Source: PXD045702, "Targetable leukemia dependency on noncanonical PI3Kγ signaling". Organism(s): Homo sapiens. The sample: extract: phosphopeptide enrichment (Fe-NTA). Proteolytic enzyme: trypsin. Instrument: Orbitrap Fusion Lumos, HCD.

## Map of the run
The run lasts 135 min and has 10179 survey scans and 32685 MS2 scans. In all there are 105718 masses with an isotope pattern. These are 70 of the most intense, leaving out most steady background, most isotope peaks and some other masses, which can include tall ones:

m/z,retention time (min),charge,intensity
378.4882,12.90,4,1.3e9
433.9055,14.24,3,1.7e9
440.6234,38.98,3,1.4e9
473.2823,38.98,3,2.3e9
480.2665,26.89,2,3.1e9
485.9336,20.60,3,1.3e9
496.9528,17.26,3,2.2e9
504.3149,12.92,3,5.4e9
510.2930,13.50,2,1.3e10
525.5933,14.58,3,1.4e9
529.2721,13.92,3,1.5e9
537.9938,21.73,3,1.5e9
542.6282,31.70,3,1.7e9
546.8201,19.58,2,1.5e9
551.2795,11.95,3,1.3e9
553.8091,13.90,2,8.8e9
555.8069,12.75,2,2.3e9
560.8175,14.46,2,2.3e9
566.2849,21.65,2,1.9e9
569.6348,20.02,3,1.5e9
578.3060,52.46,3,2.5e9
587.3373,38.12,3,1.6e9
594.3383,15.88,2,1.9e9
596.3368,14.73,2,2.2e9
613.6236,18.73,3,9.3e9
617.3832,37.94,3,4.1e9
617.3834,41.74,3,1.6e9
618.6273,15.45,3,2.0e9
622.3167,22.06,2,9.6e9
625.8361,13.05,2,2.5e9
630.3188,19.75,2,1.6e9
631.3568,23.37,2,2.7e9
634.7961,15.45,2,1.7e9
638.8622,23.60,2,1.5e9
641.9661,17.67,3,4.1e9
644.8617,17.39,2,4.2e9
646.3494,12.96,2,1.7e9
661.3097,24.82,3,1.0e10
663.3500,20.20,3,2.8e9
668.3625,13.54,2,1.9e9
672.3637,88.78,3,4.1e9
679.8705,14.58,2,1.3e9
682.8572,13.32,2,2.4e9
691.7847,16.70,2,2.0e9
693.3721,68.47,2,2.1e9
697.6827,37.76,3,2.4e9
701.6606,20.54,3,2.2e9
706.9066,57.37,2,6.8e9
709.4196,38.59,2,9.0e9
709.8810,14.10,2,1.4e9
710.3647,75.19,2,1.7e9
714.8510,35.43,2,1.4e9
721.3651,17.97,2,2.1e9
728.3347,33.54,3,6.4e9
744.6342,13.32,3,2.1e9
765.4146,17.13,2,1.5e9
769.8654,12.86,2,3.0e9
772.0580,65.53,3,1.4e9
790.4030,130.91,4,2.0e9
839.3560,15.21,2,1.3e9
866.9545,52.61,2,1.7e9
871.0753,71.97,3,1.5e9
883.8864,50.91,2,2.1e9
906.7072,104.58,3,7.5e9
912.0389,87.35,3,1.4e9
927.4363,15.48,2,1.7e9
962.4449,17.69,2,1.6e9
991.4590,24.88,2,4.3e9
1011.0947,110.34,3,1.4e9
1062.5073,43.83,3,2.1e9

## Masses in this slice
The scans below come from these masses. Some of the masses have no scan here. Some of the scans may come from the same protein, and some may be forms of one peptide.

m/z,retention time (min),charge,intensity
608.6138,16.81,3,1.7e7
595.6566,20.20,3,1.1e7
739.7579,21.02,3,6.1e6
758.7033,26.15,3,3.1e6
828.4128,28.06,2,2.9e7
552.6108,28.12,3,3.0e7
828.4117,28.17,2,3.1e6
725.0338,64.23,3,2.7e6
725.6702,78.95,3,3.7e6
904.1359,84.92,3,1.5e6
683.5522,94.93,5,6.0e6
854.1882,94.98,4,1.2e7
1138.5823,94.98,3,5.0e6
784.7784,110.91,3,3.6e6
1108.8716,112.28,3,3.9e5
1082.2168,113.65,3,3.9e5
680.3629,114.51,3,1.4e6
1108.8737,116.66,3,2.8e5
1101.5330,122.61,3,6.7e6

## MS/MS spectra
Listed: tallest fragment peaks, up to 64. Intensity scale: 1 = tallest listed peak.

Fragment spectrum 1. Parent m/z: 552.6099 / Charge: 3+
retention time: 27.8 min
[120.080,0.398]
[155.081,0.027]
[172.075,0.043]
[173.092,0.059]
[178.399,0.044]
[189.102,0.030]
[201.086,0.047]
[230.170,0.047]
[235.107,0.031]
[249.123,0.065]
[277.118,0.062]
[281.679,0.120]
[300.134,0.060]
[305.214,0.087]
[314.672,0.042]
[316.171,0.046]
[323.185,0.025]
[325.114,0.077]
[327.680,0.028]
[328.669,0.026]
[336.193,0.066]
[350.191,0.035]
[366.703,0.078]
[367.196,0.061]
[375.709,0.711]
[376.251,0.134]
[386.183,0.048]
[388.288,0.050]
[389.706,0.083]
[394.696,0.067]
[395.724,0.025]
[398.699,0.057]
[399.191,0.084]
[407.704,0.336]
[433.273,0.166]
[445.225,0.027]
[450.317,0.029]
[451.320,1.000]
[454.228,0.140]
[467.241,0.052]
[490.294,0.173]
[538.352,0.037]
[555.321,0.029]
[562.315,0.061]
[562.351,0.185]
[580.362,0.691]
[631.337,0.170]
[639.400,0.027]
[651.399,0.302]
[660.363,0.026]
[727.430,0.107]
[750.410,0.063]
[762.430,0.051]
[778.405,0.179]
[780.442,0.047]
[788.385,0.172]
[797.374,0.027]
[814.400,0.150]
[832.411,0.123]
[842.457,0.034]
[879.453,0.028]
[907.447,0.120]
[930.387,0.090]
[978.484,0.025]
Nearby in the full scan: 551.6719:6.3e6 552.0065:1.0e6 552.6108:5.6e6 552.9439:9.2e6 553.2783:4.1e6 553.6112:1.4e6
Possible identities:
1) [TMTpro]-QES[Phospho]FEAEK[TMTpro] (confidence 99%)
Source protein: Zinc finger protein 592 (ZNF592, Q92610)
Ion assignments: 451.32 [y1] | 580.36 [y2] | 120.08 [imm(F)] | 651.40 [y3] | 562.35 [y2-18] | 778.41 [b4-98] | 631.34 [b3-98] | 433.27 [b1] | 907.45 [b5-98] | 281.68 [y2-18(2+)] | 305.21 [tag ion] | 249.12 [internal-FE-28] | 277.12 [internal-FE] | 562.32 [b2] | 173.09 [internal-EA-28] | 762.43 [y4-18] | 201.09 [internal-EA] | 780.44 [y4] | 978.48 [b6-98]

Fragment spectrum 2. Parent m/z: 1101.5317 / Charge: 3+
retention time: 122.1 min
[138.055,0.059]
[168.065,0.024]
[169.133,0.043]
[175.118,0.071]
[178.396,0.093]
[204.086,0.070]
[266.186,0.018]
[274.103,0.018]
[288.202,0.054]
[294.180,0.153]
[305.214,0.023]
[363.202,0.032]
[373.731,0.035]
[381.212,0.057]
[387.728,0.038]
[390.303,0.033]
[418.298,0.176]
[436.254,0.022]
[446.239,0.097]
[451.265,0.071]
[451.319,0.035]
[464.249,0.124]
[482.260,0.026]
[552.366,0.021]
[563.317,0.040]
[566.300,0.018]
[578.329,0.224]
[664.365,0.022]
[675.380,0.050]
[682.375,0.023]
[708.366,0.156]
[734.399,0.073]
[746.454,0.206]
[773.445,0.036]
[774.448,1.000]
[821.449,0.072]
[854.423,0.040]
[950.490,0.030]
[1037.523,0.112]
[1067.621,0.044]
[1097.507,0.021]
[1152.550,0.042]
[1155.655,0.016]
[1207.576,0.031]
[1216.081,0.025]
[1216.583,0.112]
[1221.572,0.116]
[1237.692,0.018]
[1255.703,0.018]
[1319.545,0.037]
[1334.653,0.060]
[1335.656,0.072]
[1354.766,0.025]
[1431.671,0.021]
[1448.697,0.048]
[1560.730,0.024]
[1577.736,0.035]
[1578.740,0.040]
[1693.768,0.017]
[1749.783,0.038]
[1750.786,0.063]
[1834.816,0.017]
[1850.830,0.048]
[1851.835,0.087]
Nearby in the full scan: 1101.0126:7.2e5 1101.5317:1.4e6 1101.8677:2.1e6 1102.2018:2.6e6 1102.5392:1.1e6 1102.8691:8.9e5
Possible identities:
1) [TMTpro]-IC[Carbamidomethyl]PVPPVSTVTGDENIS[Phospho]DSEIEQYLR (confidence 99%)
Source protein: Transcription factor IIIB 50 kDa subunit (BRF2, Q9HAW0)
Ion assignments: 774.45 [b4] | 578.33 [b2] | 746.45 [a4] | 418.30 [b1] | 708.37 [y5] | 294.18 [internal-PVP] | 1221.57 [y10-98] | 1037.52 [y8] | 1851.84 [y16-98+i] | 1335.66 [y11-98+i] | 821.45 [y6] | 451.27 [y3] | 175.12 [y1] | 1750.79 [y15-98+i] | 1334.65 [y11-98] | 381.21 [internal-PPVS] | 288.20 [y2] | 675.38 [b3] | 1448.70 [y12-98] | 1850.83 [y16-98] | 1067.62 [b7] | 1152.55 [y9] | 1578.74 [y13-98+i] | 1749.78 [y15-98] | 1319.55 [y10] | 1577.74 [y13-98] | 390.30 [a1] | 950.49 [y7] | 482.26 [internal-PPVST] | 1354.77 [b10] | 1216.08 [y22-98(2+)] | 305.21 [tag ion] | 274.10 [internal-TGD] | 1237.69 [b9-18] | 1255.70 [b9]

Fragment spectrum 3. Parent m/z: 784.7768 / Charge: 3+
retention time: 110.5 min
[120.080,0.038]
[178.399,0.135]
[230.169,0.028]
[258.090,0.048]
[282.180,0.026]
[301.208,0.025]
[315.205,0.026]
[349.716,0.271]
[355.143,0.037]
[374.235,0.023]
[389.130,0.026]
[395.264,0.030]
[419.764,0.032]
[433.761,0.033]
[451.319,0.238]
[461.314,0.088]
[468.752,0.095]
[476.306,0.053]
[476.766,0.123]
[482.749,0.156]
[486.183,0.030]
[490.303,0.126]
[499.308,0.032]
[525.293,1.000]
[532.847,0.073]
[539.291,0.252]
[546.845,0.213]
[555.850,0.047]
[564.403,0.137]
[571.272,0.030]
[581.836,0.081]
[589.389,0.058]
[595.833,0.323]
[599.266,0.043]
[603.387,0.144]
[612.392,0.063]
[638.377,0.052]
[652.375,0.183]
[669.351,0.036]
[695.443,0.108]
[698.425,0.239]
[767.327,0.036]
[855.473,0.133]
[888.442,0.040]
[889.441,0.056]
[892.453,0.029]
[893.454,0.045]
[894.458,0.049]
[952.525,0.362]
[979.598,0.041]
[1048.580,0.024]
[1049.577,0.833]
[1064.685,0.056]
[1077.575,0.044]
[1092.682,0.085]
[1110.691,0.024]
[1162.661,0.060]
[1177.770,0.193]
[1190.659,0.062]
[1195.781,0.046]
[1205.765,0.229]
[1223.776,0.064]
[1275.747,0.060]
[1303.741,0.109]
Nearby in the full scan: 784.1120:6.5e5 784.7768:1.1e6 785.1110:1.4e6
Possible identities:
1) [TMTpro]-RPAS[Phospho]PALLLPPC[Carbamidomethyl]MLK[TMTpro] (confidence 99%)
Source protein: Transcription factor IIIB 50 kDa subunit (BRF2, Q9HAW0)
Ion assignments: 525.29 [y6(2+)] | 1049.58 [y6] | 952.53 [y5] | 595.83 [b8(2+)] | 349.72 [b4-98(2+)] | 539.29 [b7(2+)] | 698.43 [b4-98] | 451.32 [y1] | 1205.77 [b9-98] | 546.85 [b8-98(2+)] | 652.38 [b9(2+)] | 482.75 [b6(2+)] | 603.39 [b9-98(2+)] | 564.40 [y2] | 855.47 [y4] | 490.30 [b7-98(2+)] | 476.77 [y5(2+)] | 1303.74 [b9] | 695.44 [y3] | 461.31 [b1] | 1092.68 [b8-98] | 581.84 [y7(2+)] | 1190.66 [b8] | 1275.75 [y8] | 1162.66 [y7] | 638.38 [y8(2+)] | 894.46 [b5+i] | 258.09 [internal-PC[Carbamidomethyl]] | 893.45 [b5] | 1077.58 [b7] | 599.27 [internal-PPC[Carbamidomethyl]ML] | 979.60 [b7-98] | 355.14 [internal-PPC[Carbamidomethyl]] | 433.76 [b6-98(2+)] | 486.18 [internal-PPC[Carbamidomethyl]M] | 395.26 [internal-PALL] | 389.13 [internal-PC[Carbamidomethyl]M] | 282.18 [internal-PAL] | 315.21 [b3(2+)]

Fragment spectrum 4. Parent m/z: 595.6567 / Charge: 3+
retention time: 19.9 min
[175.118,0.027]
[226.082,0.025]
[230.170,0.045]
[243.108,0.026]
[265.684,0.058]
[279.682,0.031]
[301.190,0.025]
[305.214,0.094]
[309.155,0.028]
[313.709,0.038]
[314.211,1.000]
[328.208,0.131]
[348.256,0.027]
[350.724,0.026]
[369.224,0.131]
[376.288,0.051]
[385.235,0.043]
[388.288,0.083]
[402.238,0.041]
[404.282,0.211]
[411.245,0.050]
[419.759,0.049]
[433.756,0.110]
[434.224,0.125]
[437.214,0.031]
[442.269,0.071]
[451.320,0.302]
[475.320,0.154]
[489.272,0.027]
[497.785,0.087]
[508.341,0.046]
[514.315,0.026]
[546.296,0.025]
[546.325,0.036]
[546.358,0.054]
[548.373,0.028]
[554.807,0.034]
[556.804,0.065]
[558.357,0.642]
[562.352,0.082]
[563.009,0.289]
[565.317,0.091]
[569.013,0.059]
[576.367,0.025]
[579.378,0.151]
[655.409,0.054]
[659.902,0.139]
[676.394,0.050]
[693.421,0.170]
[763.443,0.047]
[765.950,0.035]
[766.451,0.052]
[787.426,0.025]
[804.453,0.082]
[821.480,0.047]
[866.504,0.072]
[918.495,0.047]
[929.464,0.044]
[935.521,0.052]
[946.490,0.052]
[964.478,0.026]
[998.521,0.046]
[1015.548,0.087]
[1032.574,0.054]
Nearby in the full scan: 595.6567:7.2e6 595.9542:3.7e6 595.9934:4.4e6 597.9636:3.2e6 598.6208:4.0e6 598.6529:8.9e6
Possible identities:
1) [TMTpro]-VAT[Phospho]PPNQNQK[TMTpro] (confidence 99%)
Source protein: Transmembrane protein 214 (TMEM214, Q6NUQ4)
Ion assignments: 558.36 [b3-98] | 451.32 [y1] | 404.28 [b1] | 693.42 [y3] | 475.32 [b2] | 579.38 [y2] | 305.21 [tag ion] | 565.32 [y7(2+)] | 1015.55 [y6-17] | 804.45 [y4-17] | 562.35 [y2-17] | 866.50 [b6-98] | 556.80 [y7-17(2+)] | 1032.57 [y6] | 655.41 [b4-98] | 935.52 [y5] | 376.29 [a1] | 411.25 [y4(2+)] | 676.39 [y3-17] | 821.48 [y4] | 918.50 [y5-17] | 437.21 [internal-PPNQ] | 309.16 [internal-PPN] | 243.11 [internal-NQ] | 964.48 [b6]

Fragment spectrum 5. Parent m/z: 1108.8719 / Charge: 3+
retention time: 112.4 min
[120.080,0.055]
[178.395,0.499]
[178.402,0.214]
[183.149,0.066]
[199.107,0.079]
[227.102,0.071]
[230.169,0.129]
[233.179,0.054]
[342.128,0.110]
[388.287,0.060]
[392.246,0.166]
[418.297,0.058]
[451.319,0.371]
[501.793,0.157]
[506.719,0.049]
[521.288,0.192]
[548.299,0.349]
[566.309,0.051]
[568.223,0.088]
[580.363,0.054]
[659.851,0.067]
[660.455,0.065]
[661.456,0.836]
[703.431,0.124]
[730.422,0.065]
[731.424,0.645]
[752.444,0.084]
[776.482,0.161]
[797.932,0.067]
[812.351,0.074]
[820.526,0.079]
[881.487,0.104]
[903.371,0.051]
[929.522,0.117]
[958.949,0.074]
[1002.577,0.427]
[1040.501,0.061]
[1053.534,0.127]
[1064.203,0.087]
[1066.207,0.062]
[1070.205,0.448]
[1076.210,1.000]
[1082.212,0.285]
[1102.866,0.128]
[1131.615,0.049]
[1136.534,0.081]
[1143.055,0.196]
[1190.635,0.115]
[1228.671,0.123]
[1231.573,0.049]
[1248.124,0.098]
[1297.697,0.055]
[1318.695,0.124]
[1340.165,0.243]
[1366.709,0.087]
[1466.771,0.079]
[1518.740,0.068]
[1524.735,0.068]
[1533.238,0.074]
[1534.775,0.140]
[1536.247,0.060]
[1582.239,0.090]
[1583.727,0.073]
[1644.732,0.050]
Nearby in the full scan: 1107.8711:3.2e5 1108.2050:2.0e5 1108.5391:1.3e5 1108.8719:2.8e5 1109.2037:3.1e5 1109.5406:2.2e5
Possible identities:
1) [TMTpro]-SEPLPTFNQFS[Phospho]PISS[Phospho]PEPEDPIK[TMTpro] (confidence 90%)
2) [TMTpro]-SEPLPTFNQFS[Phospho]PIS[Phospho]SPEPEDPIK[TMTpro] (confidence 5%)
Source protein: Zinc finger protein 592 (ZNF592, Q92610)
Ion assignments (first sequence): 1076.21 [precursor-98(3+)] | 661.46 [y3] | 731.42 [b4] | 1002.58 [y6] | 451.32 [y1] | 521.29 [b2] | 392.25 [b1] | 776.48 [y4] | 501.79 [y6(2+)] | 1534.78 [b11-98] | 1102.87 [precursor-18(3+)] | 1318.70 [b9] | 703.43 [a4] | 1228.67 [y8] | 929.52 [b6] | 1190.64 [b8] | 342.13 [internal-PED] | 568.22 [internal-PEPED] | 199.11 [internal-PT] | 227.10 [internal-EP] | 797.93 [y12-98(2+)] | 120.08 [imm(F)] | 1297.70 [y9-98] | 566.31 [y7(2+)] | 1131.62 [y7]

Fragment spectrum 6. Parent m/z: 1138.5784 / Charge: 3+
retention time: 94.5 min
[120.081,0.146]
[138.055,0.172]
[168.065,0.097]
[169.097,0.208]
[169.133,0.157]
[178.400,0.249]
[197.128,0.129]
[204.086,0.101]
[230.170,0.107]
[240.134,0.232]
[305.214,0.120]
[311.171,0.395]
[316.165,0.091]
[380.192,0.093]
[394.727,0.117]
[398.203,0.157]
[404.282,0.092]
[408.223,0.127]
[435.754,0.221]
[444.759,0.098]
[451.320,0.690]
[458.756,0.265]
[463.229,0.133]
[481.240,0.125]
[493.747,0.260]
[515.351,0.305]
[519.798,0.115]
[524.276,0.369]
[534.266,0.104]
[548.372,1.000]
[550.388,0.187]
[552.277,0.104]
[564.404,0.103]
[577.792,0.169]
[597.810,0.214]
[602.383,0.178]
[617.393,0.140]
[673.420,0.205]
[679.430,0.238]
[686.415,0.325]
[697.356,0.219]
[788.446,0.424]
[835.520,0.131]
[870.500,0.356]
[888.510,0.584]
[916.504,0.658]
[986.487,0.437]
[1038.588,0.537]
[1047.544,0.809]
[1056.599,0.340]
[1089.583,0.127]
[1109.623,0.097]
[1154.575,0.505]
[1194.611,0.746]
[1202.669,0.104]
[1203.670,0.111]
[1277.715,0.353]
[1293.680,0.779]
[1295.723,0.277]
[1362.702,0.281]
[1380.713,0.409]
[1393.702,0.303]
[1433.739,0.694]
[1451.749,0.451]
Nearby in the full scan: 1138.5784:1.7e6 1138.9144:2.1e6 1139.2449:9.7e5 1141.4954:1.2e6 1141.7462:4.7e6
Possible identities:
1) [TMTpro]-PISADQMFVSAPVNSTAPAAPAPSSS[Phospho]PK[TMTpro] (confidence 95%)
Source protein: Zinc finger protein 592 (ZNF592, Q92610)
Ion assignments: 548.37 [y2] | 1047.54 [b7] | 1293.68 [b9] | 1194.61 [b8] | 1433.74 [b11-18] | 451.32 [y1] | 916.50 [b6] | 888.51 [y6-98] | 1154.58 [y8] | 1451.75 [b11] | 986.49 [y6] | 788.45 [b5] | 1380.71 [b10] | 311.17 [internal-PVN] | 1056.60 [y8-98] | 515.35 [b2] | 1393.70 [y11] | 1362.70 [b10-18] | 1295.72 [y11-98] | 493.75 [y6(2+)] | 240.13 [internal-APA] | 697.36 [y11(2+)] | 169.10 [internal-AP] | 673.42 [b4] | 602.38 [b3] | 577.79 [y8(2+)] | 169.13 [internal-PV-28] | 398.20 [internal-PVNS] | 120.08 [imm(F)] | 617.39 [y3-98] | 197.13 [internal-PV] | 408.22 [internal-PAAPA] | 305.21 [tag ion] | 444.76 [y6-98(2+)]

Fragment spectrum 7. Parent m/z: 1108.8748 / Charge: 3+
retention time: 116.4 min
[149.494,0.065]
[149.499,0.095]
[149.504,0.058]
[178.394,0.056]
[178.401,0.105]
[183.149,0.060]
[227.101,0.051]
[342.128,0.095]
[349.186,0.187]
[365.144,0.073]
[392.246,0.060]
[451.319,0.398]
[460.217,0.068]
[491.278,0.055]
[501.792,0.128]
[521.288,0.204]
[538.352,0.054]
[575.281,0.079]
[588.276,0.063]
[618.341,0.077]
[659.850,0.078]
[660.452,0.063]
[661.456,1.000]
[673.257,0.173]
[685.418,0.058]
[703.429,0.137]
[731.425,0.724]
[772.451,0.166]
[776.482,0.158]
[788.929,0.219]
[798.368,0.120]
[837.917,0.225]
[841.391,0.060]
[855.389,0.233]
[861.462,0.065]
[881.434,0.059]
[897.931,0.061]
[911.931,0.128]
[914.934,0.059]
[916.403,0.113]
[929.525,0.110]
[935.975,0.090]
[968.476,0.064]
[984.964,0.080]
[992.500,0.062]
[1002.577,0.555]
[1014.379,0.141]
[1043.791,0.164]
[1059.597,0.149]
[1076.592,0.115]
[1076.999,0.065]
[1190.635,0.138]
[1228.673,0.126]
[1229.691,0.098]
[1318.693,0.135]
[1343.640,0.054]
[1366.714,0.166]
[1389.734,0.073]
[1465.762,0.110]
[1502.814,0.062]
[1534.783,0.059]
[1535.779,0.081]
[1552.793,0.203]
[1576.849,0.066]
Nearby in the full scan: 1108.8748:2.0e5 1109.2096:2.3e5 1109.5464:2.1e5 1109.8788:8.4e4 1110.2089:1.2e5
The same precursor as scan 5, but 4 min later. A modification may sit on another residue here, which would move the fragments between the two sites. The peaks in common include that scan's b8, b9, y1, y3, y4, y6, y6(2+) and y8.
Possible identities:
1) [TMTpro]-SEPLPTFNQFSPIS[Phospho]S[Phospho]PEPEDPIK[TMTpro] (confidence 95%)
Source protein: Zinc finger protein 592 (ZNF592, Q92610)
Ion assignments: 661.46 [y3] | 731.43 [b4] | 1002.58 [y6] | 451.32 [y1] | 837.92 [y12-98(2+)] | 521.29 [b2] | 1552.79 [b11] | 776.48 [y4] | 1190.64 [b8] | 703.43 [a4] | 1318.69 [b9] | 501.79 [y6(2+)] | 1228.67 [y8] | 1076.59 [b7] | 1465.76 [b10] | 929.53 [b6] | 342.13 [internal-PED] | 1535.78 [b11-17] | 618.34 [b3] | 460.22 [internal-PTFN] | 588.28 [internal-PTFNQ] | 392.25 [b1] | 881.43 [y13-98(2+)] | 1534.78 [b11-18] | 227.10 [internal-EP]

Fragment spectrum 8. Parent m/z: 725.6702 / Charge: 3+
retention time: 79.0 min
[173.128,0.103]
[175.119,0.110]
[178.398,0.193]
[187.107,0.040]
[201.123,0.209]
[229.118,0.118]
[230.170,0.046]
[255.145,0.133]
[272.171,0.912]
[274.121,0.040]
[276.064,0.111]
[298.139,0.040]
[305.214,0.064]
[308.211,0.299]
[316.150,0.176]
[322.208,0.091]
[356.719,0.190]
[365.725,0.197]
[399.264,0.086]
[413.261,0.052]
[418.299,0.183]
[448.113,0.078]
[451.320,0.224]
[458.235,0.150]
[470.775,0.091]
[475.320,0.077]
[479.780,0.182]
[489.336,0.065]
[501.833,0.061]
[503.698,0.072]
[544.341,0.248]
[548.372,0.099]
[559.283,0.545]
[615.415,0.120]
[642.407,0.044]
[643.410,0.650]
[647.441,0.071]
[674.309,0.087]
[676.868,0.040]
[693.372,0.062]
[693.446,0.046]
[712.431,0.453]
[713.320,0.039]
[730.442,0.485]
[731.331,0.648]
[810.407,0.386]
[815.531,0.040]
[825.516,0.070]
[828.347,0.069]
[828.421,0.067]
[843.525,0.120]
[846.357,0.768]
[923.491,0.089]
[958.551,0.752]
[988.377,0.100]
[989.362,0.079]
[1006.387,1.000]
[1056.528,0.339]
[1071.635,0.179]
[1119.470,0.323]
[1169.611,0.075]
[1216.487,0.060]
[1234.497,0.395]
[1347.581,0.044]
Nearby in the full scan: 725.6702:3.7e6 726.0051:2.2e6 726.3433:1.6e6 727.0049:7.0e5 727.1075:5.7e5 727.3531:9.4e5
Possible identities:
1) [TMTpro]-LGS[Phospho]VSLDLC[Carbamidomethyl]DGDTGEPR (confidence 99%)
Source protein: eEF1A lysine and N-terminal methyltransferase (METTL13, Q8N6R0)
Ion assignments: 1006.39 [y9] | 272.17 [y2] | 846.36 [y8] | 958.55 [b7-98] | 643.41 [b4-98] | 731.33 [y7] | 559.28 [y5] | 730.44 [b5-98] | 1234.50 [y11] | 810.41 [b5-18] | 1056.53 [b7] | 1119.47 [y10] | 544.34 [b3-98] | 201.12 [internal-SL] | 418.30 [b1] | 1071.64 [b8-98] | 316.15 [internal-SLD] | 458.24 [y4] | 255.15 [y2-17] | 843.53 [b6-98] | 229.12 [internal-LD] | 276.06 [internal-C[Carbamidomethyl]D] | 175.12 [y1] | 173.13 [internal-SL-28] | 988.38 [y9-18] | 923.49 [b6-18] | 674.31 [y6] | 989.36 [y9-17] | 448.11 [internal-C[Carbamidomethyl]DGD] | 475.32 [b2] | 1169.61 [b8] | 503.70 [y9(2+)] | 828.35 [y8-18] | 828.42 [b5] | 305.21 [tag ion] | 1216.49 [y11-18] | 1347.58 [y12] | 274.12 [internal-LC[Carbamidomethyl]] | 187.11 [internal-VS] | 298.14 [internal-SLD-18] | 713.32 [y7-18]

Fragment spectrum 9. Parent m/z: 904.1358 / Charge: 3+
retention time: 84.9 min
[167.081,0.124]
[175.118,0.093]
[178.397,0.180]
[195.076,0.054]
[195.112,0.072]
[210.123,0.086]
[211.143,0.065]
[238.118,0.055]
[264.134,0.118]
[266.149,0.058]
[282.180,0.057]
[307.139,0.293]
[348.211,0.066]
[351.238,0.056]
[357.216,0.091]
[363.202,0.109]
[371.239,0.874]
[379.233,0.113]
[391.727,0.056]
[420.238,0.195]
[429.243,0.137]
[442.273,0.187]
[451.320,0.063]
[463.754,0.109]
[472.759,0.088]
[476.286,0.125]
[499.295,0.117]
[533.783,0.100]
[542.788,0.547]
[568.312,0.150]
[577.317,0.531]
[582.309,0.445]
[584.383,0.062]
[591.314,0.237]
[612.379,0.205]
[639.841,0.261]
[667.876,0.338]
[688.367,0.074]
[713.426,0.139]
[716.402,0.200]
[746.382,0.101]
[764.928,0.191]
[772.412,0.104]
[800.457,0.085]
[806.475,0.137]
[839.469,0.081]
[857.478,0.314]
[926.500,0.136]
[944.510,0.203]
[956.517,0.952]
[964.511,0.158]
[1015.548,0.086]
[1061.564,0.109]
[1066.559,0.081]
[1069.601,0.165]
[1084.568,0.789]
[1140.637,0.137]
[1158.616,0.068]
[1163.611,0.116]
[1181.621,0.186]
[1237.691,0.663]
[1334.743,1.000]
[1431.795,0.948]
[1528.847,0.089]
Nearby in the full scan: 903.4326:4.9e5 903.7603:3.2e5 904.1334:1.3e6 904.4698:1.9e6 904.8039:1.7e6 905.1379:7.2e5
Possible identities:
1) [TMTpro]-HGLTSGSAS[Phospho]PPPPALPLYPDPVR (confidence 99%)
Source protein: Zinc finger protein 592 (ZNF592, Q92610)
Ion assignments: 1334.74 [y12] | 956.52 [y8] | 1431.80 [y13] | 371.24 [y3] | 1084.57 [b9-98] | 1237.69 [y11] | 542.79 [b9-98(2+)] | 667.88 [y12(2+)] | 857.48 [b6] | 639.84 [b11-98(2+)] | 591.31 [b10-98(2+)] | 612.38 [b3] | 944.51 [b7] | 716.40 [y13(2+)] | 420.24 [b6-18(2+)] | 764.93 [y14(2+)] | 442.27 [b1] | 1181.62 [b10-98] | 1069.60 [y9] | 713.43 [b4] | 1140.64 [y10] | 429.24 [b6(2+)] | 926.50 [b7-18] | 476.29 [internal-PPPAL] | 499.30 [b2] | 379.23 [internal-PPAL] | 363.20 [internal-PPPA] | 463.75 [b7-18(2+)] | 772.41 [b14-98(2+)] | 746.38 [y6] | 175.12 [y1] | 357.22 [b4(2+)] | 1528.85 [y14] | 472.76 [b7(2+)] | 1015.55 [b8] | 800.46 [b5] | 839.47 [b6-18] | 688.37 [b12-98(2+)] | 195.11 [internal-PP] | 348.21 [b4-18(2+)] | 211.14 [internal-LP] | 584.38 [a3] | 266.15 [internal-PPA] | 282.18 [internal-PAL] | 391.73 [b5-18(2+)]

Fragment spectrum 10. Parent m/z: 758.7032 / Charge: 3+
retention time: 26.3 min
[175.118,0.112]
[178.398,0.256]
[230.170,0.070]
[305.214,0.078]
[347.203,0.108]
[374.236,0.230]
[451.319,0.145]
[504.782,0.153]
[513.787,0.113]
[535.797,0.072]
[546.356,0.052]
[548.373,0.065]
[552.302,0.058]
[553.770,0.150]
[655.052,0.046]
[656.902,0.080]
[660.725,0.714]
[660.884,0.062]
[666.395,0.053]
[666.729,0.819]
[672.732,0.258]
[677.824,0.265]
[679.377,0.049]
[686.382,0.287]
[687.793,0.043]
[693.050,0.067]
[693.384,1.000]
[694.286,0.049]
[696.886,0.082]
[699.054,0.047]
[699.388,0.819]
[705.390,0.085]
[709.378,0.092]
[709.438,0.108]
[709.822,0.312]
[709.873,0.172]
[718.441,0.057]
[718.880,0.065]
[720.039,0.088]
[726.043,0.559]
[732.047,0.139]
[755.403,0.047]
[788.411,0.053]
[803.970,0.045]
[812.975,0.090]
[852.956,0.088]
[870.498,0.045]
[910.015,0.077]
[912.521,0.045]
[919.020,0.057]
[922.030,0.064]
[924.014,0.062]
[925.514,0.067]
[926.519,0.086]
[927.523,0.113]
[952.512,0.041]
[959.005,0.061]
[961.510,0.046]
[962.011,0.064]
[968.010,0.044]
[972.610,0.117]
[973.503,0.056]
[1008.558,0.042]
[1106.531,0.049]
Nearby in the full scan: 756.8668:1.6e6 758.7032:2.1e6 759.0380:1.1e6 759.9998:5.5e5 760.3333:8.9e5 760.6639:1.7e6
Possible identities:
1) [TMTpro]-S[Phospho]PK[TMTpro]S[Phospho]PRS[Phospho]PLEATR (confidence 90%)
Source protein: Zinc finger protein 592 (ZNF592, Q92610)
Ion assignments: 726.04 [precursor-98(3+)] | 686.38 [y6] | 504.78 [y9-98(2+)] | 553.77 [y9(2+)] | 175.12 [y1] | 347.20 [y3] | 852.96 [y12-98(2+)] | 305.21 [tag ion] | 535.80 [b4-98(2+)] | 1106.53 [y9] | 755.40 [y7-98] | 1008.56 [y9-98]

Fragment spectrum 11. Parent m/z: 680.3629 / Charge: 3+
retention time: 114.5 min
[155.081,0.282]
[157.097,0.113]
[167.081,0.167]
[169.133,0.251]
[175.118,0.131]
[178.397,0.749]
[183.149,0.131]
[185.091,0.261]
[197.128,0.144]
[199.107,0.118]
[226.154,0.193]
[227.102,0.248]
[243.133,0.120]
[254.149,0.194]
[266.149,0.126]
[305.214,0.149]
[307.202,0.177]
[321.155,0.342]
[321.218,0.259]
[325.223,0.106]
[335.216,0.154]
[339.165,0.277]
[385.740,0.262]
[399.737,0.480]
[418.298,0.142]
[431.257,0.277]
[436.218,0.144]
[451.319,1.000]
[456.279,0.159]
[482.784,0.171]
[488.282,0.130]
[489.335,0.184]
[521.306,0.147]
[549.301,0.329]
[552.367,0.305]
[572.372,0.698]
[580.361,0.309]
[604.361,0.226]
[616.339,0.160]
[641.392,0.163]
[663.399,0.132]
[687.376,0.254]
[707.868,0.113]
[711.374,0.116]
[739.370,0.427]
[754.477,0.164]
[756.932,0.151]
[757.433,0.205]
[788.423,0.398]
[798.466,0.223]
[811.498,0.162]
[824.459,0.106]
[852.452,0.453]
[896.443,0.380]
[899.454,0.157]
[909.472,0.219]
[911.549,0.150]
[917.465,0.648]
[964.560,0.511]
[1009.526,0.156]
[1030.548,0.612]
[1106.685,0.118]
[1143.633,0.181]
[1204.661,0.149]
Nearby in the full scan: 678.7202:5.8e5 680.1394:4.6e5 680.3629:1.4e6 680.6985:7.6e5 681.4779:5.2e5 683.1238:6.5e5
Possible identities:
1) [TMTpro]-LAT[Phospho]PELLETAQALER (confidence 99%)
Source protein: eEF1A lysine and N-terminal methyltransferase (METTL13, Q8N6R0)
Ion assignments: 572.37 [b3-98] | 917.47 [y8] | 1030.55 [y9] | 788.42 [y7] | 896.44 [b5] | 687.38 [y6] | 798.47 [b5-98] | 489.34 [b2] | 1143.63 [y10] | 616.34 [y5] | 899.45 [y8-18] | 1009.53 [b6] | 911.55 [b6-98] | 305.21 [tag ion] | 418.30 [b1] | 175.12 [y1] | 488.28 [y4]

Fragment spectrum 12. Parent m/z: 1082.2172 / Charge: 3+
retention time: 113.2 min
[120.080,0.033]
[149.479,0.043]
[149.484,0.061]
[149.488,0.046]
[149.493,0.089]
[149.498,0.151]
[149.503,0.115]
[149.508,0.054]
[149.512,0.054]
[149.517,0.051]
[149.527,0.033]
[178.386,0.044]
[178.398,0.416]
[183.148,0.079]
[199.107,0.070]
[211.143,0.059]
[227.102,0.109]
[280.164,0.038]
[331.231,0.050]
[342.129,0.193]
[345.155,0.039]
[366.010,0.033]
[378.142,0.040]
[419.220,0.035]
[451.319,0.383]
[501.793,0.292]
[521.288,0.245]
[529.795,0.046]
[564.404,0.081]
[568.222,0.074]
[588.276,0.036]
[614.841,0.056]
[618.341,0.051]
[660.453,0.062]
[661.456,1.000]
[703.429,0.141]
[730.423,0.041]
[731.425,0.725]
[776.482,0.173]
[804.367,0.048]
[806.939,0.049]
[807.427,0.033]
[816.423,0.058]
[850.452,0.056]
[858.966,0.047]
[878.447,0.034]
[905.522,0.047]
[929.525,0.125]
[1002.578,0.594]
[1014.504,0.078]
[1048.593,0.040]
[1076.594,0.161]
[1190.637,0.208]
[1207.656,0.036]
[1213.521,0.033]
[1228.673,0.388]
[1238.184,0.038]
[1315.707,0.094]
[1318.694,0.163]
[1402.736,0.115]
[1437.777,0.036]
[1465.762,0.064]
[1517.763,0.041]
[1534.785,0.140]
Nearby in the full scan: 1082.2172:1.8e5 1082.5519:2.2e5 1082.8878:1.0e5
Against scan 5, the neutral mass is about 79.96 Da lighter. Shared peaks include that scan's b8, b9, y1, y3, y4, y6, y6(2+) and y8.
Possible identities:
1) [TMTpro]-SEPLPTFNQFS[Phospho]PISSPEPEDPIK[TMTpro] (confidence 99%)
Source protein: Zinc finger protein 592 (ZNF592, Q92610)
Ion assignments: 661.46 [y3] | 731.43 [b4] | 1002.58 [y6] | 1228.67 [y8] | 451.32 [y1] | 501.79 [y6(2+)] | 521.29 [b2] | 1190.64 [b8] | 342.13 [internal-PED] | 776.48 [y4] | 1318.69 [b9] | 1076.59 [b7] | 703.43 [a4] | 1534.79 [b11-98] | 929.53 [b6] | 1402.74 [y10] | 227.10 [internal-EP] | 1315.71 [y9] | 564.40 [y2] | 183.15 [internal-PL-28] | 568.22 [internal-PEPED] | 199.11 [internal-PT] | 1465.76 [b10] | 211.14 [internal-PL] | 614.84 [y8(2+)] | 618.34 [b3] | 331.23 [y3(2+)] | 806.94 [y12(2+)] | 905.52 [y5] | 378.14 [internal-S[Phospho]PI] | 1048.59 [a7] | 588.28 [internal-PTFNQ] | 1437.78 [a10] | 120.08 [imm(F)]

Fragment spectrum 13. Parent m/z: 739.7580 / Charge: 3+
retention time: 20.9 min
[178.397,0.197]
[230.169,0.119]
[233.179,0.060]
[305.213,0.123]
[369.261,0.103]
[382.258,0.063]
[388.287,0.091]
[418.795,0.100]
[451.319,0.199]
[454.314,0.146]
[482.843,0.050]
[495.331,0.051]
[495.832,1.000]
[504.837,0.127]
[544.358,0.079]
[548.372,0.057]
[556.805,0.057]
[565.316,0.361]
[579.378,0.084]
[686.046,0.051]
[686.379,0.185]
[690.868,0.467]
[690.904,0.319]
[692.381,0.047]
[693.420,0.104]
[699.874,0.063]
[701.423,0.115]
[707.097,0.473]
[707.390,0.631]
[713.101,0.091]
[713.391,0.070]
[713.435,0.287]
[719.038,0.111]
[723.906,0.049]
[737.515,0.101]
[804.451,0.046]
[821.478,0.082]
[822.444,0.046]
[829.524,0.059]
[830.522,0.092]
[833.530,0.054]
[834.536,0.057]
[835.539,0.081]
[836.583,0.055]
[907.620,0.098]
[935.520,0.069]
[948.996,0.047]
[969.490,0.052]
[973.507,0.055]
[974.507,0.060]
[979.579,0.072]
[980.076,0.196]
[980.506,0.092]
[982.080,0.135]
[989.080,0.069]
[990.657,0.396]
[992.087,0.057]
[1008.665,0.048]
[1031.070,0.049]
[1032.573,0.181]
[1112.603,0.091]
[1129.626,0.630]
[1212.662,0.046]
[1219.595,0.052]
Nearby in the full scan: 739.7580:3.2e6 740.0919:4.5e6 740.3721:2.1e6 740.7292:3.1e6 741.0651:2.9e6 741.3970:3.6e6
Relative to scan 4, the neutral mass is about 432.30 Da heavier. The peaks in common include that scan's y1, y2, y3, y4, y5, y6 and y7(2+). Moved by the same mass: scan 4's b1 to 836.58 (b2 here), b2 to 907.62 (b3 here).
Possible identities:
1) [TMTpro]-K[TMTpro]VAT[Phospho]PPNQNQK[TMTpro] (confidence 99%)
Source protein: Transmembrane protein 214 (TMEM214, Q6NUQ4)
Ion assignments: 495.83 [b4-98(2+)] | 1129.63 [y7] | 707.10 [precursor-98(3+)] | 990.66 [b4-98] | 565.32 [y7(2+)] | 451.32 [y1] | 1032.57 [y6] | 454.31 [b3(2+)] | 305.21 [tag ion] | 693.42 [y3] | 369.26 [b1(2+)] | 737.52 [b1] | 418.80 [b2(2+)] | 907.62 [b3] | 1112.60 [y7-17] | 579.38 [y2] | 821.48 [y4] | 544.36 [b5-98(2+)] | 935.52 [y5] | 556.81 [y7-17(2+)] | 836.58 [b2] | 1212.66 [y8-98] | 804.45 [y4-17]

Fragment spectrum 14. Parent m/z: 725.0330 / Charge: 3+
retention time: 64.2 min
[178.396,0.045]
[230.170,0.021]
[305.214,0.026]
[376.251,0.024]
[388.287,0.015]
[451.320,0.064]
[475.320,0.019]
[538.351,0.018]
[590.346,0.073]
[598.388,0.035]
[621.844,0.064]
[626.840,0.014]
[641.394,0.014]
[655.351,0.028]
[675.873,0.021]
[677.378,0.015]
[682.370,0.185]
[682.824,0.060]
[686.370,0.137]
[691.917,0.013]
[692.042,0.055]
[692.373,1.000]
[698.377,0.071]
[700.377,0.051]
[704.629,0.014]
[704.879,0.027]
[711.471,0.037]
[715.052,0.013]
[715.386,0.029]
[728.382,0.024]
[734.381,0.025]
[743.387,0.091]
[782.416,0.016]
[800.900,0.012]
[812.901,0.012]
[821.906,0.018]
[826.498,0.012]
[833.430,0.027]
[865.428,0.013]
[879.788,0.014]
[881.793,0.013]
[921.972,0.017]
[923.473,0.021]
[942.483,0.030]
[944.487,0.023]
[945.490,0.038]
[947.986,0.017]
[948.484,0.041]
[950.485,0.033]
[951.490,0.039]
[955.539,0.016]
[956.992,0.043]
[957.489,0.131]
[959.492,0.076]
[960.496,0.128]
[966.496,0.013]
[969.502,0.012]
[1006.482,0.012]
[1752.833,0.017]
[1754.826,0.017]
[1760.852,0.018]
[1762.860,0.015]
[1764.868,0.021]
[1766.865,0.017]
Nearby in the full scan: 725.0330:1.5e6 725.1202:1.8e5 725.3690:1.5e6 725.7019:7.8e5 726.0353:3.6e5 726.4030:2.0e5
Possible identities:
1) [TMTpro]-AVDSSS[Phospho]MREDLFK[TMTpro] (confidence 50%)
2) [TMTpro]-AVDSS[Phospho]SMREDLFK[TMTpro] (confidence 45%)
Source protein: Transcription elongation regulator 1 (TCERG1, O14776)
Ion assignments (first sequence): 692.37 [precursor-98(3+)] | 743.39 [y10-98(2+)] | 590.35 [b3] | 451.32 [y1] | 621.84 [y7(2+)] | 682.82 [b10-98(2+)] | 711.47 [y3] | 598.39 [y2] | 833.43 [b6-98] | 305.21 [tag ion] | 376.25 [b1] | 475.32 [b2] | 955.54 [y5] | 677.38 [b4] | 826.50 [y4] | 800.90 [y11-98(2+)] | 812.90 [b12-98(2+)]

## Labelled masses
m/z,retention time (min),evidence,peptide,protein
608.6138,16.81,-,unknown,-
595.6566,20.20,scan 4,[TMTpro]-VAT[Phospho]PPNQNQK[TMTpro],TMEM214
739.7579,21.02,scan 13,[TMTpro]-K[TMTpro]VAT[Phospho]PPNQNQK[TMTpro],TMEM214
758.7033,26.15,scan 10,[TMTpro]-S[Phospho]PK[TMTpro]S[Phospho]PRS[Phospho]PLEATR,ZNF592
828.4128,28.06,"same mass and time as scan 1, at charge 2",[TMTpro]-QES[Phospho]FEAEK[TMTpro],ZNF592
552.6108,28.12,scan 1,[TMTpro]-QES[Phospho]FEAEK[TMTpro],ZNF592
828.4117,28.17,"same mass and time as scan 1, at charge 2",[TMTpro]-QES[Phospho]FEAEK[TMTpro],ZNF592
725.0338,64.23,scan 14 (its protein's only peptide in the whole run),[TMTpro]-AVDSSS[Phospho]MREDLFK[TMTpro] (site uncertain),TCERG1 (rests on one peptide)
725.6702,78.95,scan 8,[TMTpro]-LGS[Phospho]VSLDLC[Carbamidomethyl]DGDTGEPR,METTL13
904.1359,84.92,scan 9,[TMTpro]-HGLTSGSAS[Phospho]PPPPALPLYPDPVR,ZNF592
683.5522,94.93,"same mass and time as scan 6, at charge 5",[TMTpro]-PISADQMFVSAPVNSTAPAAPAPSSS[Phospho]PK[TMTpro],ZNF592
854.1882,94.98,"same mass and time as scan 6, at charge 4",[TMTpro]-PISADQMFVSAPVNSTAPAAPAPSSS[Phospho]PK[TMTpro],ZNF592
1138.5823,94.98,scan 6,[TMTpro]-PISADQMFVSAPVNSTAPAAPAPSSS[Phospho]PK[TMTpro],ZNF592
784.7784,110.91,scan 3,[TMTpro]-RPAS[Phospho]PALLLPPC[Carbamidomethyl]MLK[TMTpro],BRF2
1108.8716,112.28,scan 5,[TMTpro]-SEPLPTFNQFS[Phospho]PISS[Phospho]PEPEDPIK[TMTpro] (site uncertain),ZNF592
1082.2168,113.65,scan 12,[TMTpro]-SEPLPTFNQFS[Phospho]PISSPEPEDPIK[TMTpro],ZNF592
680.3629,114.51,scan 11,[TMTpro]-LAT[Phospho]PELLETAQALER,METTL13
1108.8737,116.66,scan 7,[TMTpro]-SEPLPTFNQFSPIS[Phospho]S[Phospho]PEPEDPIK[TMTpro],ZNF592
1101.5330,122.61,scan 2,[TMTpro]-IC[Carbamidomethyl]PVPPVSTVTGDENIS[Phospho]DSEIEQYLR,BRF2

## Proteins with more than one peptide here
- Scans 1, 5, 6, 7, 9, 10 and 12: 5 peptides of Zinc finger protein 592 (ZNF592, Q92610). These scans cover residues 76-83, 132-154, 328-340 and 655-705 of its 1267 residues.
- Scans 2 and 3: 2 peptides of Transcription factor IIIB 50 kDa subunit (BRF2, Q9HAW0). These scans cover residues 350-364 and 369-394 of its 419 residues.
- Scans 4 and 13: 2 peptides of Transmembrane protein 214 (TMEM214, Q6NUQ4). These scans cover residues 94-104 of its 689 residues.
- Scans 8 and 11: 2 peptides of eEF1A lysine and N-terminal methyltransferase (METTL13, Q8N6R0). These scans cover residues 265-281 and 660-674 of its 699 residues.